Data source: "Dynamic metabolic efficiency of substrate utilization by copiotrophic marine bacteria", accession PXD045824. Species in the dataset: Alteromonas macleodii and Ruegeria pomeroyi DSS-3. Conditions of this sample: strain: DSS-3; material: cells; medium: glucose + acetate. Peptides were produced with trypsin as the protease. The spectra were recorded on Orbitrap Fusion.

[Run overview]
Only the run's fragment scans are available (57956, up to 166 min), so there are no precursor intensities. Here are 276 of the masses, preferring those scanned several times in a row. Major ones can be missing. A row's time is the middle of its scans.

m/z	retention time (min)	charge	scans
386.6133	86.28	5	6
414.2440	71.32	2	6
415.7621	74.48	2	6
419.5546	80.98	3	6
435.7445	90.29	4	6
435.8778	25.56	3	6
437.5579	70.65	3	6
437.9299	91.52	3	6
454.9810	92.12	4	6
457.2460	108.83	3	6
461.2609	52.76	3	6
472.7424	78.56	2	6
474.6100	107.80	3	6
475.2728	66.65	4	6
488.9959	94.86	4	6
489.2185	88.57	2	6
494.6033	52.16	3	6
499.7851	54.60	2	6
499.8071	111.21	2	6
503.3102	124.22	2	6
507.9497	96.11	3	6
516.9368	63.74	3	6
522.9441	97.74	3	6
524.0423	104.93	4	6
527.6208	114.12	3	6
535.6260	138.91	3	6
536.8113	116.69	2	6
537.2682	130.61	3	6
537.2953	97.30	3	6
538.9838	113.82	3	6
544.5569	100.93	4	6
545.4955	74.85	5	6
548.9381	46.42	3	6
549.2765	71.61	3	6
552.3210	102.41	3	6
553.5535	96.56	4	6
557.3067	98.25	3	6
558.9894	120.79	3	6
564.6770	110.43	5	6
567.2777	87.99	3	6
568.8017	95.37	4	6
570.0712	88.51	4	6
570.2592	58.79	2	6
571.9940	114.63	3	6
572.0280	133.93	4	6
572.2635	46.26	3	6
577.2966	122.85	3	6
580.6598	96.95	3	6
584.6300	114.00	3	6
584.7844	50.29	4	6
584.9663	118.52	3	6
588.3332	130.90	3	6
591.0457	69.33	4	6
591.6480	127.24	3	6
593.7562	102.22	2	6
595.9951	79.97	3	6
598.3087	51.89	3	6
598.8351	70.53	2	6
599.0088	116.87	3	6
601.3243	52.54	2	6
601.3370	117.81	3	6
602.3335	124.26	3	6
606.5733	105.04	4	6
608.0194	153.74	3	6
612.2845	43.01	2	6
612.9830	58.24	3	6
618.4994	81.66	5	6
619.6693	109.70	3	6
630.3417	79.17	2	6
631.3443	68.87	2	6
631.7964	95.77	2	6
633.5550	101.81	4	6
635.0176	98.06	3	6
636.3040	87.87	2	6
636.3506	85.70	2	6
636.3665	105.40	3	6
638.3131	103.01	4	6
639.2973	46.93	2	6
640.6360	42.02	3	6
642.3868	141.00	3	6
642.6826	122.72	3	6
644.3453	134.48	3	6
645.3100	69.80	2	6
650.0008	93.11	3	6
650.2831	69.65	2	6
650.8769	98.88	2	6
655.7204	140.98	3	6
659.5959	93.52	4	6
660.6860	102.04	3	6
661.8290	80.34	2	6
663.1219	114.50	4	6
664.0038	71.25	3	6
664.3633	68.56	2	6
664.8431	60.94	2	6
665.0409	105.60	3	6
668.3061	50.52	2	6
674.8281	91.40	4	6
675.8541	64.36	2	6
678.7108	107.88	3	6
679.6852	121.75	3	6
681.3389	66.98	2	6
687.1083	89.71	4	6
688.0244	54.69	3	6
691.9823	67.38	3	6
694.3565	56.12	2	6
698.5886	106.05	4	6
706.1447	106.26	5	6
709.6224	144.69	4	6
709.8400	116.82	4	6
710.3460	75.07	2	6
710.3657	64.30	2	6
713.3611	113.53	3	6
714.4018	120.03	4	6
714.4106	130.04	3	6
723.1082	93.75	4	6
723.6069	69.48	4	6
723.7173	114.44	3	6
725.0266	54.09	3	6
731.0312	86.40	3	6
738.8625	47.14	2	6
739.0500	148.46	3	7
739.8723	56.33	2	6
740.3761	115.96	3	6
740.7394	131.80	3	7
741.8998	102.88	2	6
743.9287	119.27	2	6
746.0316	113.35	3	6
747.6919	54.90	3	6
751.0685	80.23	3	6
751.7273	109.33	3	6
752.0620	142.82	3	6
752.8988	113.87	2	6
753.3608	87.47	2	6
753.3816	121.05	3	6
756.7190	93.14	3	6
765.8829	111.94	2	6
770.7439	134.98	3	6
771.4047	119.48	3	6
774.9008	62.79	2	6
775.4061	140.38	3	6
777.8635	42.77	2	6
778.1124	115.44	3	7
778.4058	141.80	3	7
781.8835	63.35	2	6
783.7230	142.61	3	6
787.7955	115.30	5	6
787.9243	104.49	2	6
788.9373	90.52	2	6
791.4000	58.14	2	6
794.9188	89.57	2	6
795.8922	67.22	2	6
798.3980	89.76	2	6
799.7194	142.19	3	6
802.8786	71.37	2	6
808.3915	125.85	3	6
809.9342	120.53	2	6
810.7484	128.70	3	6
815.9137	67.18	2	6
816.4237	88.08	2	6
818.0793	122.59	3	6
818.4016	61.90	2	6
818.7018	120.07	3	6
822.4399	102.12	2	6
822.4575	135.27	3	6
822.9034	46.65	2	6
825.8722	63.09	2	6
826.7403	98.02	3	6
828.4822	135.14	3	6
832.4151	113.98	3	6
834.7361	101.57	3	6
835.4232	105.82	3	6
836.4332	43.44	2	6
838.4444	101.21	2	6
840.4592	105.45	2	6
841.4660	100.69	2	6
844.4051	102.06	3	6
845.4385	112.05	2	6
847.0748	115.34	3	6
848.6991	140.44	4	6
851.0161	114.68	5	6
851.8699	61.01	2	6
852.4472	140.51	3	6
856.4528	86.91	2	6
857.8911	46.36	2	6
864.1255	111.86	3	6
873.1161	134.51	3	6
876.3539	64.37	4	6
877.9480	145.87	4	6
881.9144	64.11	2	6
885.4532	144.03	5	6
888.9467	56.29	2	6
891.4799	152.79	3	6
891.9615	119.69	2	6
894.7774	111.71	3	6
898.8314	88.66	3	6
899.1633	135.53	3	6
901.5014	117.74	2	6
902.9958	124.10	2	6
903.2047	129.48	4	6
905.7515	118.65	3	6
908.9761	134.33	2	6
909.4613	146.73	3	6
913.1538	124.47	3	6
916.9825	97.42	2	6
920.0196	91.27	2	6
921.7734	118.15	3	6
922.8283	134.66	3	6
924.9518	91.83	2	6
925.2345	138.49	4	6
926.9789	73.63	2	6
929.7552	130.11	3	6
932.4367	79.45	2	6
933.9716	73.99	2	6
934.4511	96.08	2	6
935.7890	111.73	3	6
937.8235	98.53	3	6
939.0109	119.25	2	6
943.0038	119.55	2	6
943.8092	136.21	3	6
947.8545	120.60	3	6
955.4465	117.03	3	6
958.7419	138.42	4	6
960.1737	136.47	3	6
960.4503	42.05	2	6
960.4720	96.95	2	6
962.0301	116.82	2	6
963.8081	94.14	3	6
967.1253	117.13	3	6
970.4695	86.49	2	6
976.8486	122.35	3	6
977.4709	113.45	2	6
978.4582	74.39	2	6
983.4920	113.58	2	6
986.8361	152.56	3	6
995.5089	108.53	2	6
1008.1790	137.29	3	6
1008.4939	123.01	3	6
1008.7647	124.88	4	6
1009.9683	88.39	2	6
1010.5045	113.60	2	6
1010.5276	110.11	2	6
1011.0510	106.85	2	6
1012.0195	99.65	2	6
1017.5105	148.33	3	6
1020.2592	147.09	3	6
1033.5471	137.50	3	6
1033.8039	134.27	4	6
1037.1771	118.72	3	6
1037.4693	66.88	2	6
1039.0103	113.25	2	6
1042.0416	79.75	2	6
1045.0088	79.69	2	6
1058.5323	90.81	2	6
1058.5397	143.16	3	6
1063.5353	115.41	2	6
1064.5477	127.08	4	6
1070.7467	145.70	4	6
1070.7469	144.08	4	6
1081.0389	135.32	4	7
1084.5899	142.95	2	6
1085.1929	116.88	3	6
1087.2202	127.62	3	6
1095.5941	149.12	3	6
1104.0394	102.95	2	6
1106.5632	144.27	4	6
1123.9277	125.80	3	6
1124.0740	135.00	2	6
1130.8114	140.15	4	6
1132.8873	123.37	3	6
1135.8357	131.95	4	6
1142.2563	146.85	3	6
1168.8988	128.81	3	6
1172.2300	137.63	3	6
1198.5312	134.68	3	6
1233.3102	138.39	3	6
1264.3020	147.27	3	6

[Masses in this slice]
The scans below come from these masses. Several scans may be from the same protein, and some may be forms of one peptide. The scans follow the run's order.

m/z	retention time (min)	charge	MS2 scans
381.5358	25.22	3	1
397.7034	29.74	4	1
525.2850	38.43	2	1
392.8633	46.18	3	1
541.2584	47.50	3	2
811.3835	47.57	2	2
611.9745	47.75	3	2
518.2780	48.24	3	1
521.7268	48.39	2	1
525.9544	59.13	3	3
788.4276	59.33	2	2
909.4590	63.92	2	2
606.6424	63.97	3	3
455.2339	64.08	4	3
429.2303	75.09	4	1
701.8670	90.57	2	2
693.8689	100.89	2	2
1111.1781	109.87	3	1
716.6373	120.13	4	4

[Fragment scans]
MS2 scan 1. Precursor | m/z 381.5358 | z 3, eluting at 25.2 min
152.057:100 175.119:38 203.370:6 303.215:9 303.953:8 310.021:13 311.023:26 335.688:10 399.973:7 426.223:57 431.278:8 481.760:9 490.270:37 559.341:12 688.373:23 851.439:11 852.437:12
Rank 1: YKYEQQKR, confident, 99%
Protein: Translation initiation factor IF-3 (infC, Q5LQ58)
Interpreted peaks:
175.119 → y1
303.215 → y2
335.688 → y5-H2O++
426.223 → y6++
431.278 → y3
481.760 → y7-NH3++
490.270 → y7++
688.373 → y5
851.439 → y6
852.437 → y6 M+1

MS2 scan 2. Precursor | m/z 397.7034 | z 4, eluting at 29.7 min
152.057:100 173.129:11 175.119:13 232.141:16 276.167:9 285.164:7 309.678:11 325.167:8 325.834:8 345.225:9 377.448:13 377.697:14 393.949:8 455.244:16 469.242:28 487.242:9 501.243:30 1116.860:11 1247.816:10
Rank 1: FRGREM[Oxidation]AHQNLGR, fairly confident, 90%
Protein: Translation initiation factor IF-3 (infC, Q5LQ58)
Interpreted peaks:
175.119 → y1
232.141 → y2
345.225 → y3
501.243 → b8++

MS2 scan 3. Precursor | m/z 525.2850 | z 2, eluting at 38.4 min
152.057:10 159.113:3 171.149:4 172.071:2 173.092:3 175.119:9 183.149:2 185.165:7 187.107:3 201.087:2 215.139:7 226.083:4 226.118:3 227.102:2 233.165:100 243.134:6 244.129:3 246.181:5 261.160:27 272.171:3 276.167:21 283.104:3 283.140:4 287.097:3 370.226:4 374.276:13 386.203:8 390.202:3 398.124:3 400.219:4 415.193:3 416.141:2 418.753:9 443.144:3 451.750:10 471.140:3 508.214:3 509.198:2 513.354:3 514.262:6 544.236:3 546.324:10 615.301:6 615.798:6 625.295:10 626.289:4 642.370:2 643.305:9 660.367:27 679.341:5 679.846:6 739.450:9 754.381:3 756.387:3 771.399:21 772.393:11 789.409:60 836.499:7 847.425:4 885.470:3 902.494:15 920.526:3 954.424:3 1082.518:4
Rank 1: FLENGDKVK, confident, 99%
Protein: Translation initiation factor IF-3 (infC, Q5LQ58)
Interpreted peaks:
172.071 → int NG
215.139 → int LE-CO
233.165 → a2
243.134 → int LE
244.129 → int DK
246.181 → y2
261.160 → b2
287.097 → int NGD
374.276 → y3
386.203 → y7-H2O++
390.202 → b3
400.219 → int GDKV
415.193 → int NGDK
416.141 → int ENGD
451.750 → y8++
544.236 → b5-NH3
546.324 → y5
660.367 → y6
771.399 → y7-H2O
789.409 → y7
885.470 → y8-NH3
902.494 → y8

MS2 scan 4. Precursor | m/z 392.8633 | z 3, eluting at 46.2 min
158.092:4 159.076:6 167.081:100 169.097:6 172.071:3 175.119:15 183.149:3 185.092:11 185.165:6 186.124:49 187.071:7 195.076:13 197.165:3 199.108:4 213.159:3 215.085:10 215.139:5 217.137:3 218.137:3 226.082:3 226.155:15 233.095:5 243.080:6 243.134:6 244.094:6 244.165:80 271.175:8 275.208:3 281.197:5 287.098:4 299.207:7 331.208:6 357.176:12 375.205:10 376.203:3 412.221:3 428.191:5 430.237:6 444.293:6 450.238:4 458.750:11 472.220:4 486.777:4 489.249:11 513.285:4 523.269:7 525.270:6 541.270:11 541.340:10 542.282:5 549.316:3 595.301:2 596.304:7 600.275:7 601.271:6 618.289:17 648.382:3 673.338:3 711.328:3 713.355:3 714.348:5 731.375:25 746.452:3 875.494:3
Rank 1: EMGKIENMPK, confident, 99%
Protein: Translation initiation factor IF-3 (infC, Q5LQ58)
Interpreted peaks:
226.155 → y2-H2O
233.095 → a2
243.080 → b2-H2O
244.165 → y2
299.207 → int GKI
357.176 → int IEN
375.205 → y3
428.191 → b4-H2O
430.237 → y7++
450.238 → y8-NH3++
458.750 → y8++
472.220 → y4-NH3
489.249 → y4
600.275 → y5-H2O
618.289 → y5
714.348 → y6-NH3
731.375 → y6

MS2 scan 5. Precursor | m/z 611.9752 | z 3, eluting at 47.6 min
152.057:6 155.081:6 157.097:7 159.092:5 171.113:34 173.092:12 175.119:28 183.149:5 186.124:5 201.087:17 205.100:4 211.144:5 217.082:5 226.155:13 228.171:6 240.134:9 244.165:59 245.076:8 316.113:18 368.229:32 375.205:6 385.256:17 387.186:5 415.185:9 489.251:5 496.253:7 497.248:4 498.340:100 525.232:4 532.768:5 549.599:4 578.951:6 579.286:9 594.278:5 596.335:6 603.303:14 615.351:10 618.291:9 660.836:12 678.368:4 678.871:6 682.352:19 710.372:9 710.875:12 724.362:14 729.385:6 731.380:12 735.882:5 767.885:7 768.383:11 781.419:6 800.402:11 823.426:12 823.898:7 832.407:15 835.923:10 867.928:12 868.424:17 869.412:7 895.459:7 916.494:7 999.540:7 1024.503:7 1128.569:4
Against scan 4, the neutral mass is about 657.34 Da heavier. Recurring here: that scan's y2, y3, y4, y5 and y6.
Rank 1: VAEDVKEM[Oxidation]GKIENMPK, confident, 99%
Protein: Translation initiation factor IF-3 (infC, Q5LQ58)
Interpreted peaks:
171.113 → b2
226.155 → y2-H2O
244.165 → y2
316.113 → int AED
375.205 → y3
387.186 → a4
415.185 → b4
489.251 → y4
578.951 → y15+++
579.286 → y15+++ M+1
618.291 → y5
660.836 → y11++
678.368 → y12-CH4SO++
678.871 → y12-CH4SO++ M+1
710.372 → y12++
710.875 → y12++ M+1
731.380 → y6
735.882 → y13-CH4SO++
767.885 → y13++
768.383 → y13++ M+1
800.402 → y14-CH4SO++
823.898 → y14-NH3++
832.407 → y14++
835.923 → y15-CH4SO++
867.928 → y15++
868.424 → y15++ M+1
916.494 → y8
1128.569 → y10-CH4SO

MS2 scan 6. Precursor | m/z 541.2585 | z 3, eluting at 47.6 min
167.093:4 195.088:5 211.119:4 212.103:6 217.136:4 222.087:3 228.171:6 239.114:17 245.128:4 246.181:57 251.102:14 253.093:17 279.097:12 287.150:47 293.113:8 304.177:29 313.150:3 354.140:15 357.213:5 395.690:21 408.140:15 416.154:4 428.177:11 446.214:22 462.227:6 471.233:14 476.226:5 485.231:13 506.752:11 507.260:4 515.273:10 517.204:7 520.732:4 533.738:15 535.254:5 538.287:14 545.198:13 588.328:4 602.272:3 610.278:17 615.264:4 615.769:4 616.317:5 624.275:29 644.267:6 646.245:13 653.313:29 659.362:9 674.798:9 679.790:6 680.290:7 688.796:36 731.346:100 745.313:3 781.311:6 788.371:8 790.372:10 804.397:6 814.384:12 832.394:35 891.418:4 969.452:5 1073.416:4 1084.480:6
Rank 1: FRPNTDTHDYEVK, confident, 99%
Protein: Translation initiation factor IF-3 (infC, Q5LQ58)
Interpreted peaks:
211.119 → int TH-CO
212.103 → int PN
228.171 → y2-H2O
239.114 → int TH
246.181 → y2
251.102 → int DY-CO
253.093 → int HD
279.097 → int DY
287.150 → b2-NH3
293.113 → int YE
304.177 → b2
313.150 → int PNT
354.140 → int DTH
357.213 → y3-H2O
395.690 → y6++
408.140 → int DYE
416.154 → int HDY
428.177 → int PNTD
446.214 → y7++
476.226 → b8-H2O++
485.231 → b8++
515.273 → b4
517.204 → int THDY
533.738 → b9-H2O++
535.254 → precursor-H2O+++
538.287 → y4
545.198 → int HDYE
588.328 → a5
602.272 → y10-H2O++
615.264 → b10-H2O++
615.769 → b10-H2O++ M+1
616.317 → b5
624.275 → b10++
653.313 → y5
679.790 → b11-H2O++
680.290 → b11-NH3++
688.796 → b11++
731.346 → b6
790.372 → y6
804.397 → a7
814.384 → b7-H2O
832.394 → b7
891.418 → y7
969.452 → b8
1084.480 → b9

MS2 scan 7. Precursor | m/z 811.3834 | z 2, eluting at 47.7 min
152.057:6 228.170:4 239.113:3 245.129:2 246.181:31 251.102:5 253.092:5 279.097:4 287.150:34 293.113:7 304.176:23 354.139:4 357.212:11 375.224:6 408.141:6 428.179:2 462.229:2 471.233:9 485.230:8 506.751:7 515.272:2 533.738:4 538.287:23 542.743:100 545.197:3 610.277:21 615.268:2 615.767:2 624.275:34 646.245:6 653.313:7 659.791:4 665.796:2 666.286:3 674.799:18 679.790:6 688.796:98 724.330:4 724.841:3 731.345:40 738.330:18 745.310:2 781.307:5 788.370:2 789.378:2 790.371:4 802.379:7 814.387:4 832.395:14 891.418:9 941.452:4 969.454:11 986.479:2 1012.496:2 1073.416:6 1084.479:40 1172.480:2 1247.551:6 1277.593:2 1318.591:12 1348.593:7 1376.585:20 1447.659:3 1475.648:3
Same neutral mass as scan 6, in a different charge state and at about the same time. The peaks in common include that scan's b9, b10++, b11++, y2, y4, y5, y6 and y7.
Rank 1: FRPNTDTHDYEVK, confident, 99%
Protein: Translation initiation factor IF-3 (infC, Q5LQ58)
Interpreted peaks:
228.170 → y2-H2O
239.113 → int TH
246.181 → y2
251.102 → int DY-CO
253.092 → int HD
279.097 → int DY
287.150 → b2-NH3
293.113 → int YE
304.176 → b2
354.139 → int DTH
357.212 → y3-H2O
375.224 → y3
408.141 → int DYE
428.179 → int PNTD
485.230 → b8++
515.272 → b4
533.738 → b9-H2O++
538.287 → y4
542.743 → b9++
545.197 → int HDYE
615.268 → b10-H2O++
615.767 → b10-NH3++
624.275 → b10++
653.313 → y5
666.286 → int PNTDTH
679.790 → b11-H2O++
688.796 → b11++
731.345 → b6
738.330 → b12++
790.371 → y6
802.379 → precursor-H2O++
814.387 → b7-H2O
832.395 → b7
891.418 → y7
941.452 → a8
969.454 → b8
1084.479 → b9
1247.551 → b10
1318.591 → y11
1348.593 → a11
1376.585 → b11
1447.659 → a12
1475.648 → b12

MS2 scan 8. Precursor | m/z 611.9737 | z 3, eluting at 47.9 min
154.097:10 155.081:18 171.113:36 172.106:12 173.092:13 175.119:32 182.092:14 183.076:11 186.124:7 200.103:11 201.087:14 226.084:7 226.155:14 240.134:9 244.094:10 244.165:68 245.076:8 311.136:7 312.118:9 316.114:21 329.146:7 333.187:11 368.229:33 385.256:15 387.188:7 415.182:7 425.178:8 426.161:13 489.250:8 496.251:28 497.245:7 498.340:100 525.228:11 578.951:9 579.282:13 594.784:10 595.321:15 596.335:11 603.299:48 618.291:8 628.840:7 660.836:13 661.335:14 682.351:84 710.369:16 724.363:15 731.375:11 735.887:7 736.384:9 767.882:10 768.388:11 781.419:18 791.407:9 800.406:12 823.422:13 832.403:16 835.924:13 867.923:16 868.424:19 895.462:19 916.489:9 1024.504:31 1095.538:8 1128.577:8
The same precursor as scan 5 and at about the same time. Shared peaks include scan 5's y6, y8, y11++, y12++, y13++, y14++, y15++ and y15+++.
Rank 1: VAEDVKEM[Oxidation]GKIENMPK, confident, 99%
Protein: Translation initiation factor IF-3 (infC, Q5LQ58)
Interpreted peaks:
171.113 → b2
226.155 → y2-H2O
244.165 → y2
316.114 → int AED
387.188 → a4
415.182 → b4
489.250 → y4
578.951 → y15+++
579.282 → y15+++ M+1
618.291 → y5
628.840 → y11-CH4SO++
660.836 → y11++
661.335 → y11++ M+1
710.369 → y12++
731.375 → y6
735.887 → y13-CH4SO++
736.384 → y13-CH4SO++ M+1
767.882 → y13++
768.388 → y13++ M+1
800.406 → y14-CH4SO++
832.403 → y14++
835.924 → y15-CH4SO++
867.923 → y15++
868.424 → y15++ M+1
916.489 → y8
1128.577 → y10-CH4SO

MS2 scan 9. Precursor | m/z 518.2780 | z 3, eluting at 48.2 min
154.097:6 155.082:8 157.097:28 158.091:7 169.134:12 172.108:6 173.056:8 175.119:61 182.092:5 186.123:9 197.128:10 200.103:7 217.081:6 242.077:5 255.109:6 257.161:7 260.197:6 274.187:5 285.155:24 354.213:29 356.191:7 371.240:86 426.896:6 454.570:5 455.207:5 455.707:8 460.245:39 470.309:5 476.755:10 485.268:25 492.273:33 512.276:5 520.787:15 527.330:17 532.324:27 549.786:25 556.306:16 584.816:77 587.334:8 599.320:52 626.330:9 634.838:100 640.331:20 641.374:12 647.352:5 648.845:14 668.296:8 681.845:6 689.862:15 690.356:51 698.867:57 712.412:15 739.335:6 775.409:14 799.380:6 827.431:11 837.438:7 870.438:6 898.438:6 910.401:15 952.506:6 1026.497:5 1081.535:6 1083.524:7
Rank 1: GVQAVDRDANGVPVR, confident, 99%
Protein: Lipase, putative (SPO3002, Q5LP48)
Interpreted peaks:
157.097 → b2
158.091 → y1-NH3
169.134 → int VP-CO
172.108 → int QA-CO
175.119 → y1
186.123 → y3++
197.128 → int VP
200.103 → int QA
257.161 → a3
274.187 → y2
285.155 → b3
354.213 → y3-NH3
356.191 → b4
371.240 → y3
470.309 → y4
492.273 → y9++
512.276 → precursor-H2O+++
527.330 → y5
549.786 → y10++
599.320 → y11++
626.330 → y12-NH3++
634.838 → y12++
641.374 → y6
689.862 → b14++
690.356 → y13-NH3++
698.867 → y13++
712.412 → y7
827.431 → y8
1026.497 → b10
1081.535 → y10-NH3
1083.524 → b11

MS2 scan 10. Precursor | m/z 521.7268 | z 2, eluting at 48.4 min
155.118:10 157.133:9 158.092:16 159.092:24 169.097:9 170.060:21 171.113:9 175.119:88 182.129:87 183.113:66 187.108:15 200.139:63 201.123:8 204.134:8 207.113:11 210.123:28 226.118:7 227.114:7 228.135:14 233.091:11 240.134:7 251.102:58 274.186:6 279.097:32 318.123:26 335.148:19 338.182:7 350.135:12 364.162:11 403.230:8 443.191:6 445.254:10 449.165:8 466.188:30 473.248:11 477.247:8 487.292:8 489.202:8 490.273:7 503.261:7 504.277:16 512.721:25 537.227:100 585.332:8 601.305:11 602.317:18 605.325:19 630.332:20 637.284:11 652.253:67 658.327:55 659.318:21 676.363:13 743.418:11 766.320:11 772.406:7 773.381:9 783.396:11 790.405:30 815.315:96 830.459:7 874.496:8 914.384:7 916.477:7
Rank 1: QVYDAMC[Carbamidomethyl]R, confident, 99%
Protein: Lipase, putative (SPO3002, Q5LP48)
Interpreted peaks:
158.092 → y1-NH3
175.119 → y1
200.139 → a2
210.123 → b2-H2O
228.135 → b2
251.102 → int YD-CO
279.097 → int YD
318.123 → y2-NH3
335.148 → y2
350.135 → int YDA
449.165 → y3-NH3
466.188 → y3
489.202 → b4-NH3
512.721 → precursor-H2O++
537.227 → y4
652.253 → y5
815.315 → y6
914.384 → y7
Apparently also in the isolation window: SRASAQGINATTLDR/3 at m/z 520.94, with y3 403.230, b5 473.248, y4 504.277, b6 601.305, y5 605.325, b7 658.327, y6 676.363, y7 790.405

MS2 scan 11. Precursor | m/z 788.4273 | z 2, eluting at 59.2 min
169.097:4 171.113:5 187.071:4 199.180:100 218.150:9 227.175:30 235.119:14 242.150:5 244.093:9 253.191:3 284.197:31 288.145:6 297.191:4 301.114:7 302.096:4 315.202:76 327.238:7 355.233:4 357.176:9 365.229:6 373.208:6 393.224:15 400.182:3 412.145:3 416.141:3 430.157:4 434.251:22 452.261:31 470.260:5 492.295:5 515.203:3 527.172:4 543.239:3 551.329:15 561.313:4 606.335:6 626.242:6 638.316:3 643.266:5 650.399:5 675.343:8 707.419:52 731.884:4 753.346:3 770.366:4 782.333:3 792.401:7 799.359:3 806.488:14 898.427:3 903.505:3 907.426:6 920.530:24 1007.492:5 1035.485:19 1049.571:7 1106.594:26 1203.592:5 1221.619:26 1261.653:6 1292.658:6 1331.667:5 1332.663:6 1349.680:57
Rank 1: LIGADGENVGVVHPAK, confident, 99%
Protein: Translation initiation factor IF-3 (infC, Q5LQ58)
Interpreted peaks:
169.097 → int PA
171.113 → int IG
187.071 → int AD
199.180 → a2
218.150 → y2
227.175 → b2
235.119 → int HP
242.150 → int IGA
244.093 → int EN
284.197 → b3
297.191 → y3-H2O
301.114 → int GEN
302.096 → int DGE
315.202 → y3
327.238 → a4
355.233 → b4
357.176 → int IGAD
393.224 → int GVVH
400.182 → int GENV
416.141 → int DGEN
434.251 → y4-H2O
452.261 → y4
470.260 → b5
551.329 → y5
638.316 → b7-H2O
650.399 → y6
675.343 → y14++
707.419 → y7
731.884 → y15++
753.346 → b8-NH3
770.366 → b8
806.488 → y8
903.505 → y9-NH3
920.530 → y9
1049.571 → y10
1106.594 → y11
1221.619 → y12
1261.653 → b13
1292.658 → y13
1331.667 → y14-H2O
1332.663 → y14-NH3
1349.680 → y14

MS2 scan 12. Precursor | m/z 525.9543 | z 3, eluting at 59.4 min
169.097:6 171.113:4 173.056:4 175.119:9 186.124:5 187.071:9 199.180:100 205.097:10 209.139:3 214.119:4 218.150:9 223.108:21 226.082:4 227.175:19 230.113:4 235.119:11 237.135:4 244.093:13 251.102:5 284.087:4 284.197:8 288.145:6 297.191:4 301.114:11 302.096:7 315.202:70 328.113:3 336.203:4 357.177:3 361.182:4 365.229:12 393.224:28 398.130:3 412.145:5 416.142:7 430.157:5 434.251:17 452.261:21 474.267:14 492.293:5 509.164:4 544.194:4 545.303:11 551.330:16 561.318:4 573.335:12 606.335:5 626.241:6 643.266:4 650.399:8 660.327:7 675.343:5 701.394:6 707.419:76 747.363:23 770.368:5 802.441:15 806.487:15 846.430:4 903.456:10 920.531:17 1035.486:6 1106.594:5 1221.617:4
Same neutral mass as scan 11, in a different charge state and at about the same time. Shared peaks include that scan's y5, y6, y7, y8, y9, y11, y12 and y14++.
Rank 1: LIGADGENVGVVHPAK, confident, 99%
Protein: Translation initiation factor IF-3 (infC, Q5LQ58)
Interpreted peaks:
169.097 → int PA
171.113 → int IG
173.056 → int DG
186.124 → int NV-CO
187.071 → int AD
199.180 → a2
209.139 → int VH-CO
214.119 → int NV
218.150 → y2
226.082 → int EN-H2O
227.175 → b2
235.119 → int HP
237.135 → int VH
244.093 → int EN
284.087 → int DGE-H2O
284.197 → b3
297.191 → y3-H2O
301.114 → int GEN
302.096 → int DGE
315.202 → y3
336.203 → int VVH
357.177 → int IGAD
393.224 → int GVVH
416.142 → int DGEN
434.251 → y4-H2O
452.261 → y4
551.330 → y5
650.399 → y6
675.343 → y14++
707.419 → y7
770.368 → b8
806.487 → y8
920.531 → y9
1106.594 → y11
1221.617 → y12
Apparently also in the isolation window: SYTQVLADR/2 at m/z 526.77, with y1 175.119, b2 251.102, y3 361.182, y4 474.267, y5 573.335, y6 701.394, y7 802.441

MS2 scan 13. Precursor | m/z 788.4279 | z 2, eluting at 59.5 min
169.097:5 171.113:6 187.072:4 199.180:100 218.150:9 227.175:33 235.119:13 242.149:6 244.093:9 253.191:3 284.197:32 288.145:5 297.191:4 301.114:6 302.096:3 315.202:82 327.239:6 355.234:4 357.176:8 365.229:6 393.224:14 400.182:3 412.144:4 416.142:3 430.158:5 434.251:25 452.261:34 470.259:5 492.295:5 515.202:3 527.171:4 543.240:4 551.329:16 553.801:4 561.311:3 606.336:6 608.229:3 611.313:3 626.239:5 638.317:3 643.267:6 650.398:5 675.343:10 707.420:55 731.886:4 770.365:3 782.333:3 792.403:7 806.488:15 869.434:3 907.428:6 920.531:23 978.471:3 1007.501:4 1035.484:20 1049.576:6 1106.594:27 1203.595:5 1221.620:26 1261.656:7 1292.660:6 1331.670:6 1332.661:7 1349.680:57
The same neutral mass as scan 12, at another charge and at about the same time. Recurring here: scan 12's y5, y6, y7, y8, y9, y11, y12 and y14++.
Rank 1: LIGADGENVGVVHPAK, confident, 99%
Protein: Translation initiation factor IF-3 (infC, Q5LQ58)
Interpreted peaks:
169.097 → int PA
171.113 → int IG
187.072 → int AD
199.180 → a2
218.150 → y2
227.175 → b2
235.119 → int HP
242.149 → int IGA
244.093 → int EN
284.197 → b3
297.191 → y3-H2O
301.114 → int GEN
302.096 → int DGE
315.202 → y3
327.239 → a4
355.234 → b4
357.176 → int IGAD
393.224 → int GVVH
400.182 → int GENV
416.142 → int DGEN
434.251 → y4-H2O
452.261 → y4
470.259 → b5
551.329 → y5
553.801 → y11++
611.313 → y12++
638.317 → b7-H2O
650.398 → y6
675.343 → y14++
707.420 → y7
731.886 → y15++
770.365 → b8
806.488 → y8
869.434 → b9
920.531 → y9
1049.576 → y10
1106.594 → y11
1221.620 → y12
1261.656 → b13
1292.660 → y13
1331.670 → y14-H2O
1332.661 → y14-NH3
1349.680 → y14

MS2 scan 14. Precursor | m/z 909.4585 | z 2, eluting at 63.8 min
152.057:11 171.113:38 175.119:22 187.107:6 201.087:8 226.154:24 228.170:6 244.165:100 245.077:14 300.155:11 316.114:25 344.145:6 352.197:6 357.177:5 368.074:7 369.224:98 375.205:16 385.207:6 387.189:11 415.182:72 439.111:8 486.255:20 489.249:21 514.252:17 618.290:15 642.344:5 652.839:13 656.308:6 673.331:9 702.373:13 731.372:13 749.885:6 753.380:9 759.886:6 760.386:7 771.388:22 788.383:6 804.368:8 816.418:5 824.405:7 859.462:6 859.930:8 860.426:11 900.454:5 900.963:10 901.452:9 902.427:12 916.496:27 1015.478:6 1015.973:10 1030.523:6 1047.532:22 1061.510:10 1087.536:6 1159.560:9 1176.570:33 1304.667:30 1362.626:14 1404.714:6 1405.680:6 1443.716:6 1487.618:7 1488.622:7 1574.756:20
Against scan 8, this peptide measures about 16.00 Da lighter. Recurring here: scan 8's b2, b4, y2, y4, y5, y6 and y8. Shifted by that mass, divided by the ion's charge: scan 8's y11++ to 652.839, y12++ to 702.373, y13++ to 759.886, y14++ to 824.405, y15++ to 859.930.
Rank 1: VAEDVKEMGKIENMPK, confident, 99%
Protein: Translation initiation factor IF-3 (infC, Q5LQ58)
Interpreted peaks:
171.113 → b2
201.087 → int AE
226.154 → y2-H2O
228.170 → int VK
244.165 → y2
245.077 → int ED
300.155 → b3
316.114 → int AED
344.145 → int EDV
357.177 → int IEN
375.205 → y3
387.189 → a4
415.182 → b4
486.255 → a5
489.249 → y4
514.252 → b5
618.290 → y5
642.344 → b6
652.839 → y11++
702.373 → y12++
731.372 → y6
753.380 → b7-H2O
759.886 → y13++
760.386 → y13++ M+1
771.388 → b7
824.405 → y14++
859.462 → y7
859.930 → y15++
860.426 → y15++ M+1
900.454 → precursor-H2O++
900.963 → precursor-H2O++ M+1
902.427 → b8
916.496 → y8
1047.532 → y9
1087.536 → b10
1176.570 → y10
1304.667 → y11
1443.716 → b13
1574.756 → b14

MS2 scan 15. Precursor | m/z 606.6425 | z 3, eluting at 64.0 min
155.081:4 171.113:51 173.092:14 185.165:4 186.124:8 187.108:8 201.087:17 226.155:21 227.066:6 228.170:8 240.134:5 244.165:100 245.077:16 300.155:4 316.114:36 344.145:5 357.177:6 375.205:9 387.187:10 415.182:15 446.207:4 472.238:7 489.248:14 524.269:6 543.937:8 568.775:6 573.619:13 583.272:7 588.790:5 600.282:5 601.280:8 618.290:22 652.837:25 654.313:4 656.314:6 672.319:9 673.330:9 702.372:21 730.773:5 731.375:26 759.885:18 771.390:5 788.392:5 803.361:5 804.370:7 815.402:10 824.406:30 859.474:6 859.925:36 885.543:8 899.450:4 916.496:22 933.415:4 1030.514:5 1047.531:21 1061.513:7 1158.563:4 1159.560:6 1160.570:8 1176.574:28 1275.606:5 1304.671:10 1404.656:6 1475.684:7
Same neutral mass as scan 14, at another charge and at about the same time. Shared peaks include scan 14's y9, y10, y11, y11++, y12++, y13++, y14++ and y15++.
Rank 1: VAEDVKEMGKIENMPK, confident, 99%
Protein: Translation initiation factor IF-3 (infC, Q5LQ58)
Interpreted peaks:
171.113 → b2
173.092 → int AE-CO
186.124 → int GK
201.087 → int AE
226.155 → y2-H2O
227.066 → int ED-H2O
228.170 → int VK
244.165 → y2
245.077 → int ED
300.155 → b3
316.114 → int AED
344.145 → int EDV
357.177 → int IEN
375.205 → y3
387.187 → a4
415.182 → b4
446.207 → int KEMG
472.238 → int EDVK
489.248 → y4
524.269 → y9++
573.619 → y15+++
588.790 → y10++
600.282 → y5-H2O
618.290 → y5
652.837 → y11++
702.372 → y12++
731.375 → y6
759.885 → y13++
771.390 → b7
815.402 → y14-H2O++
824.406 → y14++
859.474 → y7
859.925 → y15++
916.496 → y8
1030.514 → y9-NH3
1047.531 → y9
1158.563 → y10-H2O
1176.574 → y10
1304.671 → y11

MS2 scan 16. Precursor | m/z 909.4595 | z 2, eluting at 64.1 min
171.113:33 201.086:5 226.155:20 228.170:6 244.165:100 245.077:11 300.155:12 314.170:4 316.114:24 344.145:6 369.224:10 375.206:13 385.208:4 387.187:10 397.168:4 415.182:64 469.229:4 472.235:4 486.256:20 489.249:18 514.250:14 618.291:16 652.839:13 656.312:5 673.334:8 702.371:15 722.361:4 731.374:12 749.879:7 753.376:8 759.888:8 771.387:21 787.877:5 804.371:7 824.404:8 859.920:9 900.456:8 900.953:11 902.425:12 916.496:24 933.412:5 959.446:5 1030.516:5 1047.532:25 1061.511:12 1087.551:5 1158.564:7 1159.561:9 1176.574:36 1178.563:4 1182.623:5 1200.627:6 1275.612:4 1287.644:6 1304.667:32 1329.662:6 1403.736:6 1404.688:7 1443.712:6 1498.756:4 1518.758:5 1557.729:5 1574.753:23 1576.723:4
Same neutral mass as scan 15, at another charge and at about the same time. Shared peaks include that scan's y9, y10, y11, y11++, y12++, y13++, y14++ and y15++.
Rank 1: VAEDVKEMGKIENMPK, confident, 99%
Protein: Translation initiation factor IF-3 (infC, Q5LQ58)
Interpreted peaks:
171.113 → b2
201.086 → int AE
226.155 → y2-H2O
228.170 → int VK
244.165 → y2
245.077 → int ED
300.155 → b3
316.114 → int AED
344.145 → int EDV
375.206 → y3
387.187 → a4
397.168 → b4-H2O
415.182 → b4
486.256 → a5
489.249 → y4
514.250 → b5
618.291 → y5
652.839 → y11++
702.371 → y12++
722.361 → b13++
731.374 → y6
753.376 → b7-H2O
759.888 → y13++
771.387 → b7
787.877 → b14++
824.404 → y14++
859.920 → y15++
900.456 → precursor-H2O++
900.953 → precursor-NH3++
902.425 → b8
916.496 → y8
959.446 → b9
1047.532 → y9
1087.551 → b10
1158.564 → y10-H2O
1159.561 → y10-H2O M+1
1176.574 → y10
1182.623 → b11-H2O
1200.627 → b11
1287.644 → y11-NH3
1304.667 → y11
1329.662 → b12
1403.736 → y12
1443.712 → b13
1518.758 → y13
1557.729 → b14-NH3
1574.753 → b14

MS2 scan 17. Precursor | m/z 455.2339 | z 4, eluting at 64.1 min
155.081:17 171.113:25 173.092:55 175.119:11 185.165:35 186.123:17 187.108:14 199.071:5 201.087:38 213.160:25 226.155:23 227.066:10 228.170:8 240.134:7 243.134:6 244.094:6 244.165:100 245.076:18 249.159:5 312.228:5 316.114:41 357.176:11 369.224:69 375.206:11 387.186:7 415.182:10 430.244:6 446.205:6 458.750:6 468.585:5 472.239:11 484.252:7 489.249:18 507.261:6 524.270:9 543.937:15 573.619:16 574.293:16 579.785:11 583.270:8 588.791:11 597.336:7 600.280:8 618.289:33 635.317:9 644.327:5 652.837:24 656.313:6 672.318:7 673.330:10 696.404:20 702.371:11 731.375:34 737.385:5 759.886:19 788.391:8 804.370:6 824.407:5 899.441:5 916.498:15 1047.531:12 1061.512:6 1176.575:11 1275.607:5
The same neutral mass as scan 15, in a different charge state and at about the same time. The peaks in common include that scan's y9++, y10, y10++, y11++, y12++, y13++, y14++ and y15+++.
Rank 1: VAEDVKEMGKIENMPK, confident, 99%
Protein: Translation initiation factor IF-3 (infC, Q5LQ58)
Interpreted peaks:
171.113 → b2
173.092 → int AE-CO
186.123 → int GK
201.087 → int AE
226.155 → y2-H2O
227.066 → int ED-H2O
228.170 → int VK
243.134 → int IE
244.094 → int EN
244.165 → y2
245.076 → int ED
316.114 → int AED
357.176 → int IEN
375.206 → y3
387.186 → a4
415.182 → b4
446.205 → int KEMG
458.750 → y8++
468.585 → y12+++
472.239 → int EDVK
489.249 → y4
524.270 → y9++
573.619 → y15+++
579.785 → y10-H2O++
588.791 → y10++
600.280 → y5-H2O
618.289 → y5
644.327 → y11-NH3++
652.837 → y11++
702.371 → y12++
731.375 → y6
759.886 → y13++
824.407 → y14++
916.498 → y8
1047.531 → y9
1176.575 → y10
Apparently also in the isolation window: IVVIDPPR/2 at m/z 454.78, with y1 175.119, b2 213.160, b3 312.228, y3 369.224, y4 484.252, y5 597.336, y6 696.404

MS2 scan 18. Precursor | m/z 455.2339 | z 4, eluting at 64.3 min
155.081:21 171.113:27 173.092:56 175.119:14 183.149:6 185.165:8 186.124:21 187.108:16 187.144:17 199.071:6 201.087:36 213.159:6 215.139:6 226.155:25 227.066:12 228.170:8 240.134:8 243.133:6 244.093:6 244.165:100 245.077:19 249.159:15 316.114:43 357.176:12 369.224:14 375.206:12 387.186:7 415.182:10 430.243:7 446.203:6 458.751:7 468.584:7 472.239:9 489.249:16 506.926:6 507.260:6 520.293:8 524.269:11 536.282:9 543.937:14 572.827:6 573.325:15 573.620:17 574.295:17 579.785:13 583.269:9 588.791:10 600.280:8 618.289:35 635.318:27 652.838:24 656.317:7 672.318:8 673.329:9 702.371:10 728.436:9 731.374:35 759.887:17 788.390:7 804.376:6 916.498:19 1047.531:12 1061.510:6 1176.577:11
The same precursor as scan 17 and at about the same time. Recurring here: scan 17's y9++, y10, y10++, y11++, y12++, y12+++, y13++ and y15+++.
Rank 1: VAEDVKEMGKIENMPK, confident, 99%
Protein: Translation initiation factor IF-3 (infC, Q5LQ58)
Interpreted peaks:
171.113 → b2
173.092 → int AE-CO
186.124 → int GK
201.087 → int AE
215.139 → int IE-CO
226.155 → y2-H2O
227.066 → int ED-H2O
228.170 → int VK
243.133 → int IE
244.093 → int EN
244.165 → y2
245.077 → int ED
316.114 → int AED
357.176 → int IEN
375.206 → y3
387.186 → a4
415.182 → b4
430.243 → y7++
446.203 → int KEMG
458.751 → y8++
468.584 → y12+++
472.239 → int EDVK
489.249 → y4
506.926 → y13+++
507.260 → y13+++ M+1
524.269 → y9++
573.620 → y15+++
579.785 → y10-H2O++
588.791 → y10++
600.280 → y5-H2O
618.289 → y5
652.838 → y11++
702.371 → y12++
731.374 → y6
759.887 → y13++
916.498 → y8
1047.531 → y9
1176.577 → y10

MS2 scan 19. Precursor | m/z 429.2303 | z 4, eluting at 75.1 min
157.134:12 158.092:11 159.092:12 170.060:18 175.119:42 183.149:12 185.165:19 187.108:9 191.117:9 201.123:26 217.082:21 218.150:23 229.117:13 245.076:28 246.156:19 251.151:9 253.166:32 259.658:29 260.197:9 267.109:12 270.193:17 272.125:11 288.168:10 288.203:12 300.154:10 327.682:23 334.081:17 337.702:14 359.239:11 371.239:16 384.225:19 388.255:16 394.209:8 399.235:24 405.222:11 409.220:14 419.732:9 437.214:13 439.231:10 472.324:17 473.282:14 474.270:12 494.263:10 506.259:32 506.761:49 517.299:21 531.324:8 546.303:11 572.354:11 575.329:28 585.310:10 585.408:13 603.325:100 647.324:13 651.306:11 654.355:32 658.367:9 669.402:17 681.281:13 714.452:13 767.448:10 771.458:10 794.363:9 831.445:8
Rank 1: LREFGVDELHEGIAK picked at isotope +1, fairly confident, 90%
Protein: Amidohydrolase family protein (SPO2468, Q5LQM0)
Interpreted peaks:
191.117 → b3-H2O++
201.123 → y2-NH3
218.150 → y2
253.166 → b2-NH3
270.193 → b2
272.125 → int GVD
300.154 → int EGI
327.682 → y6++
371.239 → a3
384.225 → y7++
388.255 → y4
399.235 → b3
437.214 → int LHEG
506.259 → y9++
506.761 → y9++ M+1
517.299 → y5
546.303 → b4
575.329 → a5
585.310 → b5-H2O
603.325 → b5
654.355 → y6
767.448 → y7

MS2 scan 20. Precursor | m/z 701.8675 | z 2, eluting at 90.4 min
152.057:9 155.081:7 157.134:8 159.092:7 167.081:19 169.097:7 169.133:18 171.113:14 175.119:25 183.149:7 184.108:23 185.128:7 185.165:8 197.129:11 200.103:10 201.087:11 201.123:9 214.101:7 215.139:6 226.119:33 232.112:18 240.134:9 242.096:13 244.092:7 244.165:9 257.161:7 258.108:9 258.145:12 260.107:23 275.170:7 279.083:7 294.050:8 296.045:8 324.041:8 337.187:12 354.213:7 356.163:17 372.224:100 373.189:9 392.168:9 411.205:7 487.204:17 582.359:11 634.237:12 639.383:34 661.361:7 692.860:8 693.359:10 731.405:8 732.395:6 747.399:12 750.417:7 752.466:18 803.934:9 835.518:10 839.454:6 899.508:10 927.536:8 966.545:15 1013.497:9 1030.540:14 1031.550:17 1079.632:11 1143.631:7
Rank 1: QMIMM[Oxidation]IGPLPQK, confident, 99%
Protein: Translation initiation factor IF-3 (infC, Q5LQ58)
Interpreted peaks:
155.081 → int GP
171.113 → int IG
226.119 → int PQ
232.112 → a2
242.096 → b2-H2O
257.161 → y2-H2O
258.145 → y2-NH3
260.107 → b2
275.170 → y2
279.083 → int MM[Oxidation]
354.213 → y3-H2O
356.163 → b3-NH3
372.224 → y3
373.189 → b3
392.168 → int IMM[Oxidation]
487.204 → b4-NH3
582.359 → y5
634.237 → b5-NH3
639.383 → y6
692.860 → precursor-H2O++
693.359 → precursor-NH3++
752.466 → y7
899.508 → y8
966.545 → y9-CH4SO
1013.497 → b9-H2O
1030.540 → y9
1031.550 → y9 M+1
1079.632 → y10-CH4SO
1143.631 → y10

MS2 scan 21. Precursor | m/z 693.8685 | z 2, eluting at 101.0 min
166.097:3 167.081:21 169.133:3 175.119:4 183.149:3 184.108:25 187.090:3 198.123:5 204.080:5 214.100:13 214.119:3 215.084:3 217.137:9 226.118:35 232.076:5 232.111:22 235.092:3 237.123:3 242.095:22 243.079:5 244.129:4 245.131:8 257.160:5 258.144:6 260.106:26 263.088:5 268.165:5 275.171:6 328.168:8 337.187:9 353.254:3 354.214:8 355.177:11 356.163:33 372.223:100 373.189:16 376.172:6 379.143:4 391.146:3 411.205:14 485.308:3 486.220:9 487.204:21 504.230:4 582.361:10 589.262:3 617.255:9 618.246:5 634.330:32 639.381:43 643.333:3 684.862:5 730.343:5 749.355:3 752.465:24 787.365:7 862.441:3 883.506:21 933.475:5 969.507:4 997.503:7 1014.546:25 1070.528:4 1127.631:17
Against scan 20, the neutral mass is about 16.00 Da lighter. The peaks in common include scan 20's b2, b3, y2, y3, y5, y6 and y7. Moved by the same mass: scan 20's y8 to 883.506, y9 to 1014.546, y10 to 1127.631.
Rank 1: QMIMMIGPLPQK, confident, 99%
Protein: Translation initiation factor IF-3 (infC, Q5LQ58)
Interpreted peaks:
198.123 → int PQ-CO
217.137 → int MI-CO
226.118 → int PQ
232.111 → a2
235.092 → int MM-CO
242.095 → b2-H2O
243.079 → b2-NH3
245.131 → int MI
257.160 → y2-H2O
258.144 → y2-NH3
260.106 → b2
263.088 → int MM
268.165 → int IGP
275.171 → y2
354.214 → y3-H2O
355.177 → b3-H2O
356.163 → b3-NH3
372.223 → y3
373.189 → b3
376.172 → int MIM
485.308 → y4
486.220 → b4-H2O
487.204 → b4-NH3
504.230 → b4
582.361 → y5
617.255 → b5-H2O
618.246 → b5-NH3
639.381 → y6
684.862 → precursor-H2O++
730.343 → b6-H2O
752.465 → y7
787.365 → b7-H2O
883.506 → y8
997.503 → b9-H2O
1014.546 → y9
1127.631 → y10
Apparently also in the isolation window: GGVC[Carbamidomethyl]AFVDAEHALDPQYAR/3 at m/z 692.65, with y1 175.119, b3 214.119, y5 634.330, y6 749.355, y7 862.441, y8 933.475

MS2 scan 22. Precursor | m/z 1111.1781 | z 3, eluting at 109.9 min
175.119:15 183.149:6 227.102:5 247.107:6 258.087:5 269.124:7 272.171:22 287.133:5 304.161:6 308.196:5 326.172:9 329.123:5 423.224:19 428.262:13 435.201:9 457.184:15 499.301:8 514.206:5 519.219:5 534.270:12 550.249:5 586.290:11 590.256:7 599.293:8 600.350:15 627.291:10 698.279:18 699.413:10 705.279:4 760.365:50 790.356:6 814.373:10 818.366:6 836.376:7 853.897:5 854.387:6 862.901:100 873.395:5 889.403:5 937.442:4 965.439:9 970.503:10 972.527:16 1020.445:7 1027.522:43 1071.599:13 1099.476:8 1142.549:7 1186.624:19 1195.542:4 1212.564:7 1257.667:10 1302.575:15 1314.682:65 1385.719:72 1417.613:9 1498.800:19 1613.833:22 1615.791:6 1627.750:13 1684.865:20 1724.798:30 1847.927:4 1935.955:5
Rank 1: unassigned
Several fragments fit a peptide of similar m/z: GTQSYADIAGADVC[Carbamidomethyl]IVTAGVPR/2 at m/z 1111.05, with y1 175.119, y2 272.171, b3 287.133, y4 428.262, y5 499.301, y6 600.350, y7 699.413, b8 836.376, y9 972.527, y10 1071.599, y11 1186.624, y12 1257.667, y13 1314.682, y14 1385.719, y15 1498.800, y16 1613.833, y17 1684.865, y18 1847.927

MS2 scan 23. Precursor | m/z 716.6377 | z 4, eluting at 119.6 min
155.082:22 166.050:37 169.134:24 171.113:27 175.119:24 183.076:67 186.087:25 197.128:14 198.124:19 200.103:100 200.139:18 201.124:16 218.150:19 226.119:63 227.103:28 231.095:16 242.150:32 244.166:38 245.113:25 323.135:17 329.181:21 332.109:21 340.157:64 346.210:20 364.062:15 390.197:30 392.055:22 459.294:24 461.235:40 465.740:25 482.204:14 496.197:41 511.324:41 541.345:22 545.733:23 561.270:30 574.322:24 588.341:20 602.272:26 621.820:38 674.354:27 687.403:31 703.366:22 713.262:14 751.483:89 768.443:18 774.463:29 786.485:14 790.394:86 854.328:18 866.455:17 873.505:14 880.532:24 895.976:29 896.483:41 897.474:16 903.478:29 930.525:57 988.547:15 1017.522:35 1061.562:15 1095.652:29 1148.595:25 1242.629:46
Rank 1: no confident match

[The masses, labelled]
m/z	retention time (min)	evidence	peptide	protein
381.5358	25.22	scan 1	YKYEQQKR	infC
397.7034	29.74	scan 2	FRGREM[Oxidation]AHQNLGR	infC
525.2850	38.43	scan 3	FLENGDKVK	infC
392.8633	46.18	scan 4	EMGKIENMPK	infC
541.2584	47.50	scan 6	FRPNTDTHDYEVK	infC
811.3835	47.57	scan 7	FRPNTDTHDYEVK	infC
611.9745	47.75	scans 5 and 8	VAEDVKEM[Oxidation]GKIENMPK	infC
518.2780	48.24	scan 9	GVQAVDRDANGVPVR	Lipase, putative (Q5LP48)
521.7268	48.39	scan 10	QVYDAMC[Carbamidomethyl]R	Lipase, putative (Q5LP48)
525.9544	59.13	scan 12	LIGADGENVGVVHPAK	infC
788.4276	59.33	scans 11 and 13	LIGADGENVGVVHPAK	infC
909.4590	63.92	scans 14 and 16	VAEDVKEMGKIENMPK	infC
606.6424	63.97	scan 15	VAEDVKEMGKIENMPK	infC
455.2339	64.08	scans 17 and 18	VAEDVKEMGKIENMPK	infC
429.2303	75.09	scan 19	LREFGVDELHEGIAK picked at isotope +1	Amidohydrolase family protein (Q5LQM0)
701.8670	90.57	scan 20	QMIMM[Oxidation]IGPLPQK	infC
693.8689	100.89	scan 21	QMIMMIGPLPQK	infC
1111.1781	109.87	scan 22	unassigned	-
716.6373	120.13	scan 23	unassigned	-

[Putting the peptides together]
- Scans 1, 2, 3, 4, 5, 6, 7, 8, 11, 12, 13, 14, 15, 16, 17, 18, 20 and 21: 8 peptides of Translation initiation factor IF-3 (infC, Q5LQ58). These scans cover residues 29-44, 76-83, 101-113, 120-128, 133-145, 151-166 and 171-182 of its 182 residues.
- Scans 9 and 10: 2 peptides of Lipase, putative (SPO3002, Q5LP48). These scans cover residues 36-43 and 52-66 of its 307 residues.